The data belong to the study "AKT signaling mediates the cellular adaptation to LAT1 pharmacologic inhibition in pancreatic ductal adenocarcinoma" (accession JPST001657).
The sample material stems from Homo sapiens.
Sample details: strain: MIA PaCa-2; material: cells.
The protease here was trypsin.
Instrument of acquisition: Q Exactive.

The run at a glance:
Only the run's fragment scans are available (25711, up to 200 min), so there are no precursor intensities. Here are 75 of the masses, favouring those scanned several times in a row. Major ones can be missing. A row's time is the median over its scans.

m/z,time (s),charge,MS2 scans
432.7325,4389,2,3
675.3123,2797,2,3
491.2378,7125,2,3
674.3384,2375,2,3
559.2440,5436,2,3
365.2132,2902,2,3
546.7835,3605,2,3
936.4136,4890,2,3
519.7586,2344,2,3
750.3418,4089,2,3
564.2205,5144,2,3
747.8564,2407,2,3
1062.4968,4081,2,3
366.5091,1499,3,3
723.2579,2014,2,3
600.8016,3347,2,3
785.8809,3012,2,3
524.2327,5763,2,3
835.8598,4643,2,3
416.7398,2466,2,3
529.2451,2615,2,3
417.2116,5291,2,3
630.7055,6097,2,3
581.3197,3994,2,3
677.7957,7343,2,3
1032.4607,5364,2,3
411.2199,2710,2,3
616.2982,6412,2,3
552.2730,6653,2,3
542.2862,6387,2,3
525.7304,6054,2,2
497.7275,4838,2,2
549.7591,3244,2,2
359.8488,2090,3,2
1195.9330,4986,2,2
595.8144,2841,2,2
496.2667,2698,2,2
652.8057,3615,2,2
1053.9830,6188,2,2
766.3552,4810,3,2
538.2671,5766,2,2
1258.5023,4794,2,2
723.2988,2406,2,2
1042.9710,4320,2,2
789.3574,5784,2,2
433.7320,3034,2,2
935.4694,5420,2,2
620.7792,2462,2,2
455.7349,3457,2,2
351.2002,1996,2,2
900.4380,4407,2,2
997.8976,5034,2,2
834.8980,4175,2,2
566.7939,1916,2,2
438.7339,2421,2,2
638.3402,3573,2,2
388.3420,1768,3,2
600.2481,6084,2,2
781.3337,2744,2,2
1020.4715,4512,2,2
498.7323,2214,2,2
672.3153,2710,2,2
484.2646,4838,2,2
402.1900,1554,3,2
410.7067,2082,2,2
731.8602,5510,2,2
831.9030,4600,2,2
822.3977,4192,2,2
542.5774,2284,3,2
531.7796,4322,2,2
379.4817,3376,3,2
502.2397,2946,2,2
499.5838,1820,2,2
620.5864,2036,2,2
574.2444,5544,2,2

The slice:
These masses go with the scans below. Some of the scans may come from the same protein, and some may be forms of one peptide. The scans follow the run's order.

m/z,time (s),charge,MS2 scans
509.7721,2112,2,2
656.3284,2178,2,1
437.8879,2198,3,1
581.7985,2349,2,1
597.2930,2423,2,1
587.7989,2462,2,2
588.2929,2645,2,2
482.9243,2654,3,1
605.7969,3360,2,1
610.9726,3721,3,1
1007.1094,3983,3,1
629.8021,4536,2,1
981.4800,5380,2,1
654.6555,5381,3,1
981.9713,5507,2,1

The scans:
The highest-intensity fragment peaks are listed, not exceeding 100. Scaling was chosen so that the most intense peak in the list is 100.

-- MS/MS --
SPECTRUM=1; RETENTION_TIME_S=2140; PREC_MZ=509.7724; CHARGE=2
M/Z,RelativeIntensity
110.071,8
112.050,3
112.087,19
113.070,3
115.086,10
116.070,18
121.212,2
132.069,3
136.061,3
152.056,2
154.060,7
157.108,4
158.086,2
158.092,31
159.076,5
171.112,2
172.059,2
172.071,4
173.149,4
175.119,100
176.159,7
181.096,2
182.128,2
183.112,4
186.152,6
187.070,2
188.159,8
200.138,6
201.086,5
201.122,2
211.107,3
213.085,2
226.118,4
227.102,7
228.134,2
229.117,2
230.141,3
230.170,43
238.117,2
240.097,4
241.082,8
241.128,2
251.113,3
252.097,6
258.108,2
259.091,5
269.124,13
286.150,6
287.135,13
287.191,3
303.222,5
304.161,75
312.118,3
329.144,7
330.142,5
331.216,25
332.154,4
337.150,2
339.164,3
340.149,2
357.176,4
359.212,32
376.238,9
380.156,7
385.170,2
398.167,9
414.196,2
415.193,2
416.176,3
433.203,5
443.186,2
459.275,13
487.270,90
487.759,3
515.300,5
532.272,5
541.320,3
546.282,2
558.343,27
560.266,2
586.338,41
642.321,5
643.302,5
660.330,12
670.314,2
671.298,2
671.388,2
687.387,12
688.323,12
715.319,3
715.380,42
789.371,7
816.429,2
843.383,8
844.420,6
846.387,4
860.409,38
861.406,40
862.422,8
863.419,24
Top candidate: (+229.16)-TPSAEER
Match confidence: 0.40
Protein: DDB1- and CUL4-associated factor 6 (DCAF6, Q58WW2), if the peptide is right
Assigned peaks: 175.119 is y1; 304.161 is y2; 433.203 is y3; 688.323 is y6; 331.216 is b1; 515.300 is b3; 586.338 is b4; 715.380 is b5; 844.420 is b6; 157.108 is y1-18; 158.092 is y1-17; 286.150 is y2-18; 287.135 is y2-17; 415.193 is y3-18; 416.176 is y3-17; 670.314 is y6-18; 671.298 is y6-17; 303.222 is a1; 558.343 is a4; 687.387 is a5; 816.429 is a6; 385.170 is internal-PSAE; 112.087 is imm R-17; 230.170 is whole tag

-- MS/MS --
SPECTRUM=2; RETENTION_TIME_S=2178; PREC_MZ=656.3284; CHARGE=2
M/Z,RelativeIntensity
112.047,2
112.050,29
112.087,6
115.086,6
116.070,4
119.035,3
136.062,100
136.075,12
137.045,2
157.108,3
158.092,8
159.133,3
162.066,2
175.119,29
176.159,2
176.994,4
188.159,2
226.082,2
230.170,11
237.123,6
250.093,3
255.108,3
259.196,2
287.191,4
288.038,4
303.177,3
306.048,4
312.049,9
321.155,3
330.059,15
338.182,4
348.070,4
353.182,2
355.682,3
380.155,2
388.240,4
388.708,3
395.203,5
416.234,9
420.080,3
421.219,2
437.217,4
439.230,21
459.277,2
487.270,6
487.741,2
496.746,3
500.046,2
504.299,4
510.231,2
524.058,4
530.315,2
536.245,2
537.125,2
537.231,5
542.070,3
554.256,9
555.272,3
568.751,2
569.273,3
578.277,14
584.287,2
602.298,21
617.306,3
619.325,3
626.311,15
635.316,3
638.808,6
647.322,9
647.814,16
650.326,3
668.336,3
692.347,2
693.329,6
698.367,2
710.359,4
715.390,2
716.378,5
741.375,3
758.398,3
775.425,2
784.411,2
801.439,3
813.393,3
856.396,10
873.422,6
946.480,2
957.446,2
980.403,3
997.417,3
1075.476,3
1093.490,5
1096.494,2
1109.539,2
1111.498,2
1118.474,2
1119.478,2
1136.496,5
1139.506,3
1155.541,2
Top candidate: (+229.16)-GEADRDTYR
Match confidence: 0.99
Protein: Small ribosomal subunit protein eS10 (RPS10, P46783)
Assigned peaks: 175.119 is y1; 338.182 is y2; 439.230 is y3; 554.256 is y4; 710.359 is y5; 355.682 is y5^2+; 287.191 is b1; 416.234 is b2; 487.270 is b3; 602.298 is b4; 758.398 is b5; 873.422 is b6; 437.217 is b6^2+; 487.741 is b7^2+; 569.273 is b8^2+; 157.108 is y1-18; 158.092 is y1-17; 321.155 is y2-17; 421.219 is y3-18; 536.245 is y4-18; 537.231 is y4-17; 692.347 is y5-18; 693.329 is y5-17; 584.287 is b4-18; 741.375 is b5-17; 856.396 is b6-17; 957.446 is b7-17; 259.196 is a1; 388.240 is a2; 459.277 is a3; 647.322 is p-18^2+; 647.814 is p-17^2+; 112.087 is imm R-17; 136.075 is imm Y; 230.170 is whole tag

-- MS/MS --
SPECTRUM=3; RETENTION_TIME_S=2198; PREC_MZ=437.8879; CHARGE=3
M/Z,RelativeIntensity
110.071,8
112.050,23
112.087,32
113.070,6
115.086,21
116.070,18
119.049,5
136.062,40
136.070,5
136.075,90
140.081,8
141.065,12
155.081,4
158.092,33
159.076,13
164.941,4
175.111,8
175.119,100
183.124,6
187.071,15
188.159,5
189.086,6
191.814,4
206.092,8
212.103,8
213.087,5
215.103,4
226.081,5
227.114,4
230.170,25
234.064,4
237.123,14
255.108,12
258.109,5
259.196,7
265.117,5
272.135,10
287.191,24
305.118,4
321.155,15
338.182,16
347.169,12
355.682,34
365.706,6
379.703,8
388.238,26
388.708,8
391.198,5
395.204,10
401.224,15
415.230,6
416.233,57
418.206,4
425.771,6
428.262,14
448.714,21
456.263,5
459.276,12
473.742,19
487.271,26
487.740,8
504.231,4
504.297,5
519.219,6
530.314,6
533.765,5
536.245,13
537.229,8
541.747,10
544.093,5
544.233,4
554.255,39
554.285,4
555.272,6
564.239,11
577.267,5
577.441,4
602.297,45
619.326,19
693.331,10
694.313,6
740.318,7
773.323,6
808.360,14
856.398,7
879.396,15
Same neutral mass as scan 2, in a different charge state and at about the same time. Shared peaks include that scan's b2, b3, b4, b7^2+, y1, y2, y4 and y5^2+.
Top candidate: (+229.16)-GEADRDTYR
Match confidence: 0.99
Protein: Small ribosomal subunit protein eS10 (RPS10, P46783)
Assigned peaks: 175.119 is y1; 338.182 is y2; 554.255 is y4; 355.682 is y5^2+; 448.714 is y7^2+; 287.191 is b1; 416.233 is b2; 487.271 is b3; 602.297 is b4; 379.703 is b5^2+; 487.740 is b7^2+; 158.092 is y1-17; 321.155 is y2-17; 536.245 is y4-18; 537.229 is y4-17; 693.331 is y5-17; 347.169 is y5-17^2+; 808.360 is y6-17; 879.396 is y7-17; 504.231 is y8-18^2+; 856.398 is b6-17; 259.196 is a1; 388.238 is a2; 459.276 is a3; 159.076 is internal-AD-28; 187.071 is internal-AD; 237.123 is internal-TY-28; 265.117 is internal-TY; 272.135 is internal-DR; 112.087 is imm R-17; 136.075 is imm Y; 230.170 is whole tag

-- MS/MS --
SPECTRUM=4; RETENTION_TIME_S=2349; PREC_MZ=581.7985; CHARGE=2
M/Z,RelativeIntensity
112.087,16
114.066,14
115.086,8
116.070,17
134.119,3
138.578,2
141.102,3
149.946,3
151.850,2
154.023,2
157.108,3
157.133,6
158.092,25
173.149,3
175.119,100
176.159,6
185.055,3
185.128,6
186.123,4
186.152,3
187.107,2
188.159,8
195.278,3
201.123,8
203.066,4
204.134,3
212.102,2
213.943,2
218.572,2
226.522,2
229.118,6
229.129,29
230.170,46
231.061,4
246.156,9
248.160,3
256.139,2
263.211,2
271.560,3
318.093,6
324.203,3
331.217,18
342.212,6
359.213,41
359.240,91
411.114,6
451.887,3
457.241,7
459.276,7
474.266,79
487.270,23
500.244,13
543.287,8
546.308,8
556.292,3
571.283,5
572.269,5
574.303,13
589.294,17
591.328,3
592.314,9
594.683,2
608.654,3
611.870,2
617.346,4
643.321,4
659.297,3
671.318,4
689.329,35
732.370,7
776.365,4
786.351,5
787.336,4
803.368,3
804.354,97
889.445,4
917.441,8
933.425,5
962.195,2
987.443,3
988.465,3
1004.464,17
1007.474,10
Top candidate: (+229.16)-EQSN(+0.98)DIAR
Match confidence: 0.99
Protein: Chromobox protein homolog 5 (CBX5, P45973)
Assigned peaks: 175.119 is y1; 246.156 is y2; 359.240 is y3; 474.266 is y4; 589.294 is y5; 359.213 is b1; 487.270 is b2; 574.303 is b3; 689.329 is b4; 804.354 is b5; 917.441 is b6; 157.108 is y1-18; 158.092 is y1-17; 229.129 is y2-17; 342.212 is y3-17; 457.241 is y4-17; 571.283 is y5-18; 572.269 is y5-17; 659.297 is y6-17; 556.292 is b3-18; 671.318 is b4-18; 786.351 is b5-18; 787.336 is b5-17; 331.217 is a1; 459.276 is a2; 546.308 is a3; 776.365 is a5; 889.445 is a6; 157.133 is internal-IA-28; 185.055 is internal-SN(+0.98)-18; 185.128 is internal-IA; 201.123 is internal-DI-28; 203.066 is internal-SN(+0.98); 229.118 is internal-DI; 231.061 is internal-N(+0.98)D; 318.093 is internal-SN(+0.98)D; 112.087 is imm R-17; 230.170 is whole tag

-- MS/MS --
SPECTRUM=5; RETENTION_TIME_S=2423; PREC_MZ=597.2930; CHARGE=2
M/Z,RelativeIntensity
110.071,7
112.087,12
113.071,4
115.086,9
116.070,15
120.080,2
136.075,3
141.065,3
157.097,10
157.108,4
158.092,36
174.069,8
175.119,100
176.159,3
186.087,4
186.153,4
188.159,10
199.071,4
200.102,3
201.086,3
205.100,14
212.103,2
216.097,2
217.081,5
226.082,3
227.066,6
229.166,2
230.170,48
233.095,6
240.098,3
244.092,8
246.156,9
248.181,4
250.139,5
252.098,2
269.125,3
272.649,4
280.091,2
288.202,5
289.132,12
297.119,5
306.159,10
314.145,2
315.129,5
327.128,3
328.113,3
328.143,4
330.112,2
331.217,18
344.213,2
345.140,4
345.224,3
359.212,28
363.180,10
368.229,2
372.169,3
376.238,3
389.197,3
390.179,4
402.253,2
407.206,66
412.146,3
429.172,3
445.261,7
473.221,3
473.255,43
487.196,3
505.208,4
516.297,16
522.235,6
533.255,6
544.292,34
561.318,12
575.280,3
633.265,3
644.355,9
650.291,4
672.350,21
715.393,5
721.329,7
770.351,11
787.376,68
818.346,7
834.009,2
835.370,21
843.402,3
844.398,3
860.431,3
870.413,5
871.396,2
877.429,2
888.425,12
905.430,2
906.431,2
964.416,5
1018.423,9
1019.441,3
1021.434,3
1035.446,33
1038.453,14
Top candidate: (+229.16)-ENAQDTMR
Match confidence: 0.99
Protein: Torsin-1A-interacting protein 2 (TOR1AIP2, Q8NFQ8)
Assigned peaks: 175.119 is y1; 306.159 is y2; 407.206 is y3; 522.235 is y4; 650.291 is y5; 721.329 is y6; 835.370 is y7; 359.212 is b1; 473.255 is b2; 544.292 is b3; 672.350 is b4; 787.376 is b5; 888.425 is b6; 157.108 is y1-18; 158.092 is y1-17; 289.132 is y2-17; 389.197 is y3-18; 390.179 is y3-17; 505.208 is y4-17; 633.265 is y5-17; 818.346 is y7-17; 770.351 is b5-17; 870.413 is b6-18; 871.396 is b6-17; 331.217 is a1; 445.261 is a2; 516.297 is a3; 644.355 is a4; 860.431 is a6; 186.087 is internal-NA; 199.071 is internal-DT-18; 200.102 is internal-AQ; 205.100 is internal-TM-28; 216.097 is internal-QD-28; 217.081 is internal-DT; 233.095 is internal-TM; 244.092 is internal-QD; 314.145 is internal-NAQ; 315.129 is internal-AQD; 327.128 is internal-QDT-18; 345.140 is internal-QDT; 429.172 is internal-NAQD; 112.087 is imm R-17; 230.170 is whole tag

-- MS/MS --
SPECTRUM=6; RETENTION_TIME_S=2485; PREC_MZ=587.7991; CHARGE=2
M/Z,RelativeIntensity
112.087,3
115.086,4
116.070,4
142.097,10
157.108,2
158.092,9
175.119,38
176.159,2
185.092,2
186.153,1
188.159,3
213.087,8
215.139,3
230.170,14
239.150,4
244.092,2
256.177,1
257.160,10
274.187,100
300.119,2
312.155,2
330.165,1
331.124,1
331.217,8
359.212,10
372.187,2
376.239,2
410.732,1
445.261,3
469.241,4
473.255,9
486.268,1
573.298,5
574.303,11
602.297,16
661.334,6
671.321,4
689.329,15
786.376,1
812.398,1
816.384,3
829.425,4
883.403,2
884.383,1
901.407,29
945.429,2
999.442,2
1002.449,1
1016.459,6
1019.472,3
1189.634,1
Top candidate: (+229.16)-ENESPDVR
Match confidence: 0.99
Protein: THO complex subunit 1 (THOC1, Q96FV9)
Assigned peaks: 175.119 is y1; 274.187 is y2; 486.268 is y4; 573.298 is y5; 816.384 is y7; 359.212 is b1; 473.255 is b2; 602.297 is b3; 689.329 is b4; 786.376 is b5; 901.407 is b6; 157.108 is y1-18; 158.092 is y1-17; 256.177 is y2-18; 257.160 is y2-17; 372.187 is y3-17; 469.241 is y4-17; 671.321 is b4-18; 883.403 is b6-18; 884.383 is b6-17; 331.217 is a1; 445.261 is a2; 574.303 is a3; 661.334 is a4; 185.092 is internal-SP; 213.087 is internal-PD; 244.092 is internal-NE; 300.119 is internal-SPD; 312.155 is internal-PDV; 331.124 is internal-NES; 112.087 is imm R-17; 230.170 is whole tag

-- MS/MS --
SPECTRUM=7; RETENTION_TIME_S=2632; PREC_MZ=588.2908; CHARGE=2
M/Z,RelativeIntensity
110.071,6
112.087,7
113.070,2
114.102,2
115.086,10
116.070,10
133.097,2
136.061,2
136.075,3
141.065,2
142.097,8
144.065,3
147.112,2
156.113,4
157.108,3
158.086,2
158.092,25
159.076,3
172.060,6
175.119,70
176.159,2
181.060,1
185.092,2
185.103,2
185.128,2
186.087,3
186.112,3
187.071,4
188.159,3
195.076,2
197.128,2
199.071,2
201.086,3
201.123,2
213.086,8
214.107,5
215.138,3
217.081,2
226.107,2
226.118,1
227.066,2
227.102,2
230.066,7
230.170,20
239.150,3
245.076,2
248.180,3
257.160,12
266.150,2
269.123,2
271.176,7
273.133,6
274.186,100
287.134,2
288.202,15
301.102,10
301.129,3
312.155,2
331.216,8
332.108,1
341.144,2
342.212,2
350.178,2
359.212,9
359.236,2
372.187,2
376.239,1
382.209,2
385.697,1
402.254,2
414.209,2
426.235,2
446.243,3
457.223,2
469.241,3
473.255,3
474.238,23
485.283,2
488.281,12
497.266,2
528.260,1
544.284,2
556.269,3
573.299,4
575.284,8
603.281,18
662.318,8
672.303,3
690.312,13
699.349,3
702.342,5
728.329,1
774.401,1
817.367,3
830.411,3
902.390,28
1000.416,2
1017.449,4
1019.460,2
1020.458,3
Relative to scan 6, this peptide measures about 0.98 Da heavier. The peaks in common include that scan's b1, y1, y2 and y5. Moved by the same mass: scan 6's b2 to 474.238, b3 to 603.281, b4 to 690.312, b6 to 902.390, y7 to 817.367.
Top candidate: (+229.16)-EN(+0.98)ESPDVR
Match confidence: 0.99
Protein: THO complex subunit 1 (THOC1, Q96FV9)
Assigned peaks: 175.119 is y1; 274.186 is y2; 573.299 is y5; 702.342 is y6; 817.367 is y7; 359.212 is b1; 474.238 is b2; 603.281 is b3; 690.312 is b4; 902.390 is b6; 157.108 is y1-18; 158.092 is y1-17; 257.160 is y2-17; 372.187 is y3-17; 469.241 is y4-17; 556.269 is y5-17; 672.303 is b4-18; 331.216 is a1; 446.243 is a2; 575.284 is a3; 662.318 is a4; 185.092 is internal-SP; 199.071 is internal-ES-18; 213.086 is internal-PD; 217.081 is internal-ES; 227.066 is internal-N(+0.98)E-18; 245.076 is internal-N(+0.98)E; 312.155 is internal-PDV; 332.108 is internal-N(+0.98)ES; 112.087 is imm R-17; 230.170 is whole tag

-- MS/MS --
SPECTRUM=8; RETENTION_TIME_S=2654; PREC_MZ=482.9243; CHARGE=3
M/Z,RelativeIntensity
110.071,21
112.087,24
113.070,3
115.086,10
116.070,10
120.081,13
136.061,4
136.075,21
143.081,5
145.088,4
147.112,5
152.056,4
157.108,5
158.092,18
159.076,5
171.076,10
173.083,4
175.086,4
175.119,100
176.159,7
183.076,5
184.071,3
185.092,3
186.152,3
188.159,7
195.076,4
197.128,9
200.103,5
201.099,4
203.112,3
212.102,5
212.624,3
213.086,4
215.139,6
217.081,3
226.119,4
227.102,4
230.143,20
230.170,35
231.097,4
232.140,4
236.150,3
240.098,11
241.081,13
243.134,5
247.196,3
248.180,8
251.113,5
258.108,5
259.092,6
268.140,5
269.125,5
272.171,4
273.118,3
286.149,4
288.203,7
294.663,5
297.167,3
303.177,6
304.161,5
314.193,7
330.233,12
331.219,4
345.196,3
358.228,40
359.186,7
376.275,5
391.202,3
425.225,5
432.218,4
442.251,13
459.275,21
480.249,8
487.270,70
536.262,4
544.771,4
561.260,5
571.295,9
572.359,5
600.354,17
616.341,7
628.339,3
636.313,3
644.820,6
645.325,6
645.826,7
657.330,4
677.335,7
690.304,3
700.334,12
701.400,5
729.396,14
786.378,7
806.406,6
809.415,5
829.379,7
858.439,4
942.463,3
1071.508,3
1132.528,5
Top candidate: (+229.16)-QELEEEQRR isolated at M+1
Match confidence: 0.99
Protein: Transcription factor AP-4 (TFAP4, Q01664)
Assigned peaks: 175.119 is y1; 331.219 is y2; 459.275 is y3; 230.143 is y3^2+; 294.663 is y4^2+; 359.186 is y5^2+; 480.249 is y7^2+; 544.771 is y8^2+; 358.228 is b1; 487.270 is b2; 600.354 is b3; 729.396 is b4; 858.439 is b5; 157.108 is y1-18; 158.092 is y1-17; 314.193 is y2-17; 442.251 is y3-17; 571.295 is y4-17; 286.149 is y4-17^2+; 700.334 is y5-17; 829.379 is y6-17; 942.463 is y7-17; 1071.508 is y8-17; 330.233 is a1; 572.359 is a3; 701.400 is a4; 215.139 is internal-EL-28; 231.097 is internal-EE-28; 240.098 is internal-EQ-18; 241.081 is internal-EE-18; 243.134 is internal-EL; 258.108 is internal-EQ; 259.092 is internal-EE; 112.087 is imm R-17; 230.170 is whole tag

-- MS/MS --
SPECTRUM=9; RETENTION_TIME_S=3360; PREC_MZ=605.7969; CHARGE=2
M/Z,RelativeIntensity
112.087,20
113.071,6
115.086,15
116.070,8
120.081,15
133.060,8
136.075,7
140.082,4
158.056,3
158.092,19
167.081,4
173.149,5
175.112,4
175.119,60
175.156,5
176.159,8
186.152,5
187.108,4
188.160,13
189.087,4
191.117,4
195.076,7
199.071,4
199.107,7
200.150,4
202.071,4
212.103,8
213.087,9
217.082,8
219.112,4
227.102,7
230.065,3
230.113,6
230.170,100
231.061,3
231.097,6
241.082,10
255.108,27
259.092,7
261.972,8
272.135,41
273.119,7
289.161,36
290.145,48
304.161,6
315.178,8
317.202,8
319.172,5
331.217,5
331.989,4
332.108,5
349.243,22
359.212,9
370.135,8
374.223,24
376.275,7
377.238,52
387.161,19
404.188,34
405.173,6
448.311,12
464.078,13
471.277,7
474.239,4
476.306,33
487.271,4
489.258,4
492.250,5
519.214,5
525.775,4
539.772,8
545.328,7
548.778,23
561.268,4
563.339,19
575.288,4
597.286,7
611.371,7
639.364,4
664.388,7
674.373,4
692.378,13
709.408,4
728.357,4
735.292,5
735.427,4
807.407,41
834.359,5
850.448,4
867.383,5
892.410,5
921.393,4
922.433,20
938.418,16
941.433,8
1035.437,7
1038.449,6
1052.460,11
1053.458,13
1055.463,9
Top candidate: (+229.16)-FVSEDDRN
Match confidence: 0.99
Protein: Heat shock 70 kDa protein 4 (HSPA4, P34932)
Assigned peaks: 133.060 is y1; 289.161 is y2; 404.188 is y3; 519.214 is y4; 735.292 is y6; 834.359 is y7; 377.238 is b1; 476.306 is b2; 563.339 is b3; 692.378 is b4; 807.407 is b5; 922.433 is b6; 539.772 is b7^2+; 272.135 is y2-17; 387.161 is y3-17; 545.328 is b3-18; 674.373 is b4-18; 349.243 is a1; 448.311 is a2; 664.388 is a4; 597.286 is p-17^2+; 332.108 is internal-SED; 112.087 is imm R-17; 120.081 is imm F; 230.170 is whole tag

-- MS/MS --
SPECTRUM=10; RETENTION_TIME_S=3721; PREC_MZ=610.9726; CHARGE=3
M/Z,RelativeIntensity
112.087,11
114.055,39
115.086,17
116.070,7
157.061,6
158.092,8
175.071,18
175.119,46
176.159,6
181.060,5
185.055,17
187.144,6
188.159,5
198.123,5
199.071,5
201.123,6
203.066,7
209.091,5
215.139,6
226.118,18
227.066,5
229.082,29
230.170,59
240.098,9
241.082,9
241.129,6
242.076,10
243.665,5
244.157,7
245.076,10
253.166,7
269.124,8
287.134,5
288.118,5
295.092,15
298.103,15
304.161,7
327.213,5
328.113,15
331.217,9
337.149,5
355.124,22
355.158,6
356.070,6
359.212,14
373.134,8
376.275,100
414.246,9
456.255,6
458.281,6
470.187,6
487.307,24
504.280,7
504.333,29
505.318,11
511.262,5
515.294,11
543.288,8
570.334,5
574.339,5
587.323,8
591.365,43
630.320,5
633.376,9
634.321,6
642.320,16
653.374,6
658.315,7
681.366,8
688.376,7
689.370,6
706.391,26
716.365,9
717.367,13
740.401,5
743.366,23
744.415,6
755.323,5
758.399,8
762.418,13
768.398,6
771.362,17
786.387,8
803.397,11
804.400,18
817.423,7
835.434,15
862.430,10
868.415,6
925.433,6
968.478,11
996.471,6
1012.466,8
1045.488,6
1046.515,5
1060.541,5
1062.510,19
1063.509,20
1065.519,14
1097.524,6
Top candidate: (+42.01)-ADSGLREPQEDSQK(+229.16)
Match confidence: 0.99
Protein: Torsin-1A-interacting protein 2 (TOR1AIP2, Q8NFQ8)
Assigned peaks: 376.275 is y1; 504.333 is y2; 591.365 is y3; 706.391 is y4; 835.434 is y5; 1060.541 is y7; 758.399 is y11^2+; 114.055 is b1; 229.082 is b2; 373.134 is b4; 642.320 is b6; 771.362 is b7; 868.415 is b8; 996.471 is b9; 487.307 is y2-17; 244.157 is y2-17^2+; 574.339 is y3-17; 688.376 is y4-18; 689.370 is y4-17; 817.423 is y5-18; 298.103 is b3-18; 355.124 is b4-18; 288.118 is a3; 743.366 is a7; 968.478 is a9; 327.213 is internal-GLR; 337.149 is internal-EPQ-18; 355.158 is internal-EPQ; 414.246 is internal-SGLR; 456.255 is internal-GLRE; 470.187 is internal-PQED; 511.262 is internal-REPQ; 112.087 is imm R-17; 230.170 is whole tag

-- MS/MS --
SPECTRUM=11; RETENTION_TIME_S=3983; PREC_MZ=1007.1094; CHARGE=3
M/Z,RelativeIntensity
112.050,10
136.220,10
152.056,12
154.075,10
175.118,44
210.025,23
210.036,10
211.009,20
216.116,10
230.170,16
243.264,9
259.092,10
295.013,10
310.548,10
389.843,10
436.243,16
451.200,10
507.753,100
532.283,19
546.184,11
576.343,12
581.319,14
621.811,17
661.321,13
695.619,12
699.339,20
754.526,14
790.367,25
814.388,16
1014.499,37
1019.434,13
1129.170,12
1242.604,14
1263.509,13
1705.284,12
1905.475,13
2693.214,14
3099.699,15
Top candidate: (+229.16)-RGGPGGGMDVEQQEEEDNDEEAAAGSR
Match confidence: 0.90
Protein: BLOC-1-related complex subunit 6 (BORCS6, Q96GS4)
Assigned peaks: 175.118 is y1; 532.283 is y6; 661.321 is y7; 790.367 is y8; 1019.434 is y10; 1263.509 is y12; 1014.499 is b9; 507.753 is b9^2+; 1242.604 is b11; 621.811 is b11^2+; 814.388 is b14^2+; 259.092 is internal-EE; 230.170 is whole tag

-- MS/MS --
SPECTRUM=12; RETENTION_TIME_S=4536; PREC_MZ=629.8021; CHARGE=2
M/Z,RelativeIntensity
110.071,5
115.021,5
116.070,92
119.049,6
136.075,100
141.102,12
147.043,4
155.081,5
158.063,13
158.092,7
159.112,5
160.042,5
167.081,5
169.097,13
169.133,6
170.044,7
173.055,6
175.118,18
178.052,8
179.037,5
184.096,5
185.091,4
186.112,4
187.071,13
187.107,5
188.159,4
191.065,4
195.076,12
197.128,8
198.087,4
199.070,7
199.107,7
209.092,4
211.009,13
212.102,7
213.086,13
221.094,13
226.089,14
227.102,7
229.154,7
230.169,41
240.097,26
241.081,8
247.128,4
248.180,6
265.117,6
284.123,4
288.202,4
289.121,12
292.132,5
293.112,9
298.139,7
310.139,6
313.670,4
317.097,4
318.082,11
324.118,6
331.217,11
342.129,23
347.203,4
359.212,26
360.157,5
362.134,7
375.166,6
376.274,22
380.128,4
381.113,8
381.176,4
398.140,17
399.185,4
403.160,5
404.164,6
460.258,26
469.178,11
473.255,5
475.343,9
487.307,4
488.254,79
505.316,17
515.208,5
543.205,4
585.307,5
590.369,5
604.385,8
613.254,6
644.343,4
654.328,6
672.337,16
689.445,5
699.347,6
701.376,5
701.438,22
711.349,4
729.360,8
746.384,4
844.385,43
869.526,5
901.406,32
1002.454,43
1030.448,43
Top candidate: (+229.16)-EEPSGDGELP
Match confidence: 0.99
Protein: Transcription factor AP-4 (TFAP4, Q01664)
Assigned peaks: 116.070 is y1; 229.154 is y2; 359.212 is b1; 488.254 is b2; 585.307 is b3; 672.337 is b4; 729.360 is b5; 844.385 is b6; 901.406 is b7; 1030.448 is b8; 654.328 is b4-18; 711.349 is b5-18; 331.217 is a1; 460.258 is a2; 644.343 is a4; 1002.454 is a8; 543.205 is internal-PSGDGE; 230.169 is whole tag

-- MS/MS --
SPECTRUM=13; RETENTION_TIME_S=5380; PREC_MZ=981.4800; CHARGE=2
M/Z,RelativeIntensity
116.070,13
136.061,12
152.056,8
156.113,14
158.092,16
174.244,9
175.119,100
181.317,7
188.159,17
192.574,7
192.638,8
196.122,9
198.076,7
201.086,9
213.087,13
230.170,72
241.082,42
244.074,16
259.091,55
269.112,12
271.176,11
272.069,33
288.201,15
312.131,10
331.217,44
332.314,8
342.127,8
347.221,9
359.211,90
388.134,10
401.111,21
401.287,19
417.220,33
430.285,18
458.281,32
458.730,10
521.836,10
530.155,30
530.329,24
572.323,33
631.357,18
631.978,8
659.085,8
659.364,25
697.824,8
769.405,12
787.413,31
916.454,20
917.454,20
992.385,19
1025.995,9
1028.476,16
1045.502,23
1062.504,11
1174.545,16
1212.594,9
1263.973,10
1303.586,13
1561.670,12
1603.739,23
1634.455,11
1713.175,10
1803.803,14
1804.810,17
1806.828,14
Top candidate: (+229.16)-EVNSQEEEEEELLR
Match confidence: 0.99
Protein: BRCA1-A complex subunit RAP80 (UIMC1, Q96RL1)
Assigned peaks: 175.119 is y1; 288.201 is y2; 401.287 is y3; 530.329 is y4; 917.454 is y7; 1603.739 is y13; 359.211 is b1; 458.281 is b2; 572.323 is b3; 659.364 is b4; 787.413 is b5; 916.454 is b6; 1045.502 is b7; 1174.545 is b8; 1303.586 is b9; 1561.670 is b11; 158.092 is y1-17; 271.176 is y2-17; 769.405 is b5-18; 1028.476 is b7-17; 331.217 is a1; 430.285 is a2; 631.357 is a4; 241.082 is internal-EE-18; 259.091 is internal-EE; 388.134 is internal-EEE; 230.170 is whole tag

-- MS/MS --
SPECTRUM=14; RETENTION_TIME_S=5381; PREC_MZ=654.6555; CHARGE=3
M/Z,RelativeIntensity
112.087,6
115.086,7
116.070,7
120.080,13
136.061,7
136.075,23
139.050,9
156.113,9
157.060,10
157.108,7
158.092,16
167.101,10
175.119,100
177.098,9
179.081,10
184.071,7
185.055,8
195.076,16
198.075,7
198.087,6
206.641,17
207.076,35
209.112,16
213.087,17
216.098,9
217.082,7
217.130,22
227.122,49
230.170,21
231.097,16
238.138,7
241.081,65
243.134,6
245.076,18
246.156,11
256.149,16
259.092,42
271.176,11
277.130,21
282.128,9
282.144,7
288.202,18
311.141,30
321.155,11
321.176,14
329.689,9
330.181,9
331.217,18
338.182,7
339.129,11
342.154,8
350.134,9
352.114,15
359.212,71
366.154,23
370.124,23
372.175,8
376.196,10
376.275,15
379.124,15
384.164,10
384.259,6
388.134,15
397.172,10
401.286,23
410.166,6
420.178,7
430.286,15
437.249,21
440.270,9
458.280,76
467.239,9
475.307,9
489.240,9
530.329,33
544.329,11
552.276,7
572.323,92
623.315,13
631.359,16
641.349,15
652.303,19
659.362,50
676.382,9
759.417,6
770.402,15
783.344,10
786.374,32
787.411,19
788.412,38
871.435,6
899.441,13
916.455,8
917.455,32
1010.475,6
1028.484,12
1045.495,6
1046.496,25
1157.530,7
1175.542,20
The same neutral mass as scan 13, in a different charge state and at about the same time. The peaks in common include that scan's b5, b6, b7, y1, y2, y3, y4 and y7.
Top candidate: (+229.16)-EVNSQEEEEEELLR
Match confidence: 0.99
Protein: BRCA1-A complex subunit RAP80 (UIMC1, Q96RL1)
Assigned peaks: 175.119 is y1; 288.202 is y2; 401.286 is y3; 530.329 is y4; 788.412 is y6; 917.455 is y7; 1046.496 is y8; 1175.542 is y9; 652.303 is y10^2+; 359.212 is b1; 458.280 is b2; 572.323 is b3; 787.411 is b5; 916.455 is b6; 1045.495 is b7; 157.108 is y1-18; 158.092 is y1-17; 271.176 is y2-17; 384.259 is y3-17; 440.270 is b2-18; 641.349 is b4-18; 331.217 is a1; 430.286 is a2; 544.329 is a3; 759.417 is a5; 198.087 is internal-SQ-18; 216.098 is internal-SQ; 231.097 is internal-EE-28; 241.081 is internal-EE-18; 243.134 is internal-EL; 259.092 is internal-EE; 370.124 is internal-EEE-18; 372.175 is internal-EEL; 388.134 is internal-EEE; 112.087 is imm R-17; 230.170 is whole tag

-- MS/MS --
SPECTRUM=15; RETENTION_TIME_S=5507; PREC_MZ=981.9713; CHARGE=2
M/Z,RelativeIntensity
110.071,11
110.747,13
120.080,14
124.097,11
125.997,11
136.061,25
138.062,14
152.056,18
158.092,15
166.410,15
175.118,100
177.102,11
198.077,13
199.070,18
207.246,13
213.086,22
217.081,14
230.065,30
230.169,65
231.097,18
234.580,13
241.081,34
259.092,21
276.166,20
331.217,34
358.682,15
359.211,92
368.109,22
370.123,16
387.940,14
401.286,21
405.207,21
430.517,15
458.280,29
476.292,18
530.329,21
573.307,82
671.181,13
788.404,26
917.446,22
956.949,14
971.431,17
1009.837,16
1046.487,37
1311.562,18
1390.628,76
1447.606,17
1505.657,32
Compared with scan 13, this peptide measures about 0.98 Da heavier. The peaks in common include that scan's b1, b2, y1, y3 and y4. Shifted by that mass: that scan's b3 to 573.307, b5 to 788.404, b6 to 917.446, b7 to 1046.487.
Top candidate: (+229.16)-EVN(+0.98)SQEEEEEELLR
Match confidence: 0.99
Protein: BRCA1-A complex subunit RAP80 (UIMC1, Q96RL1)
Assigned peaks: 175.118 is y1; 401.286 is y3; 530.329 is y4; 1390.628 is y11; 1505.657 is y12; 359.211 is b1; 458.280 is b2; 573.307 is b3; 788.404 is b5; 917.446 is b6; 1046.487 is b7; 158.092 is y1-17; 331.217 is a1; 231.097 is internal-EE-28; 241.081 is internal-EE-18; 259.092 is internal-EE; 230.169 is whole tag

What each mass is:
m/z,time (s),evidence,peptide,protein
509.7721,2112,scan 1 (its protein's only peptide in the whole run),(+229.16)-TPSAEER (only a guess),"DCAF6, if the peptide is right (rests on one peptide)"
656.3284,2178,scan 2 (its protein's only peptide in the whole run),(+229.16)-GEADRDTYR,RPS10 (rests on one peptide)
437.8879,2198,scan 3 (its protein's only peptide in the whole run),(+229.16)-GEADRDTYR,RPS10 (rests on one peptide)
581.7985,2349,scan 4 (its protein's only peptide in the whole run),(+229.16)-EQSN(+0.98)DIAR,CBX5 (rests on one peptide)
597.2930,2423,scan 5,(+229.16)-ENAQDTMR,TOR1AIP2
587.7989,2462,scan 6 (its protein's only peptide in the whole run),(+229.16)-ENESPDVR,THOC1 (rests on one peptide)
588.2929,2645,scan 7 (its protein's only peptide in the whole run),(+229.16)-EN(+0.98)ESPDVR,THOC1 (rests on one peptide)
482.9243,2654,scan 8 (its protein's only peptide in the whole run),(+229.16)-QELEEEQRR isolated at M+1,TFAP4 (rests on one peptide)
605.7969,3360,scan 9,(+229.16)-FVSEDDRN,HSPA4
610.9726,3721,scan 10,(+42.01)-ADSGLREPQEDSQK(+229.16),TOR1AIP2
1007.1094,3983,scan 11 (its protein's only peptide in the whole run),(+229.16)-RGGPGGGMDVEQQEEEDNDEEAAAGSR,BORCS6 (rests on one peptide)
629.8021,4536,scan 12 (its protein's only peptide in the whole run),(+229.16)-EEPSGDGELP,TFAP4 (rests on one peptide)
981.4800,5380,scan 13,(+229.16)-EVNSQEEEEEELLR,UIMC1
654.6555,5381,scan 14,(+229.16)-EVNSQEEEEEELLR,UIMC1
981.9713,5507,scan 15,(+229.16)-EVN(+0.98)SQEEEEEELLR,UIMC1

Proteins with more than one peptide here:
- Scans 5 and 10: 2 peptides of Torsin-1A-interacting protein 2 (TOR1AIP2, Q8NFQ8). These scans cover residues 2-15 and 201-208 of its 470 residues.
- Scans 8 and 12: 2 peptides of Transcription factor AP-4 (TFAP4, Q01664). These scans cover residues 286-294 and 329-338 of its 338 residues.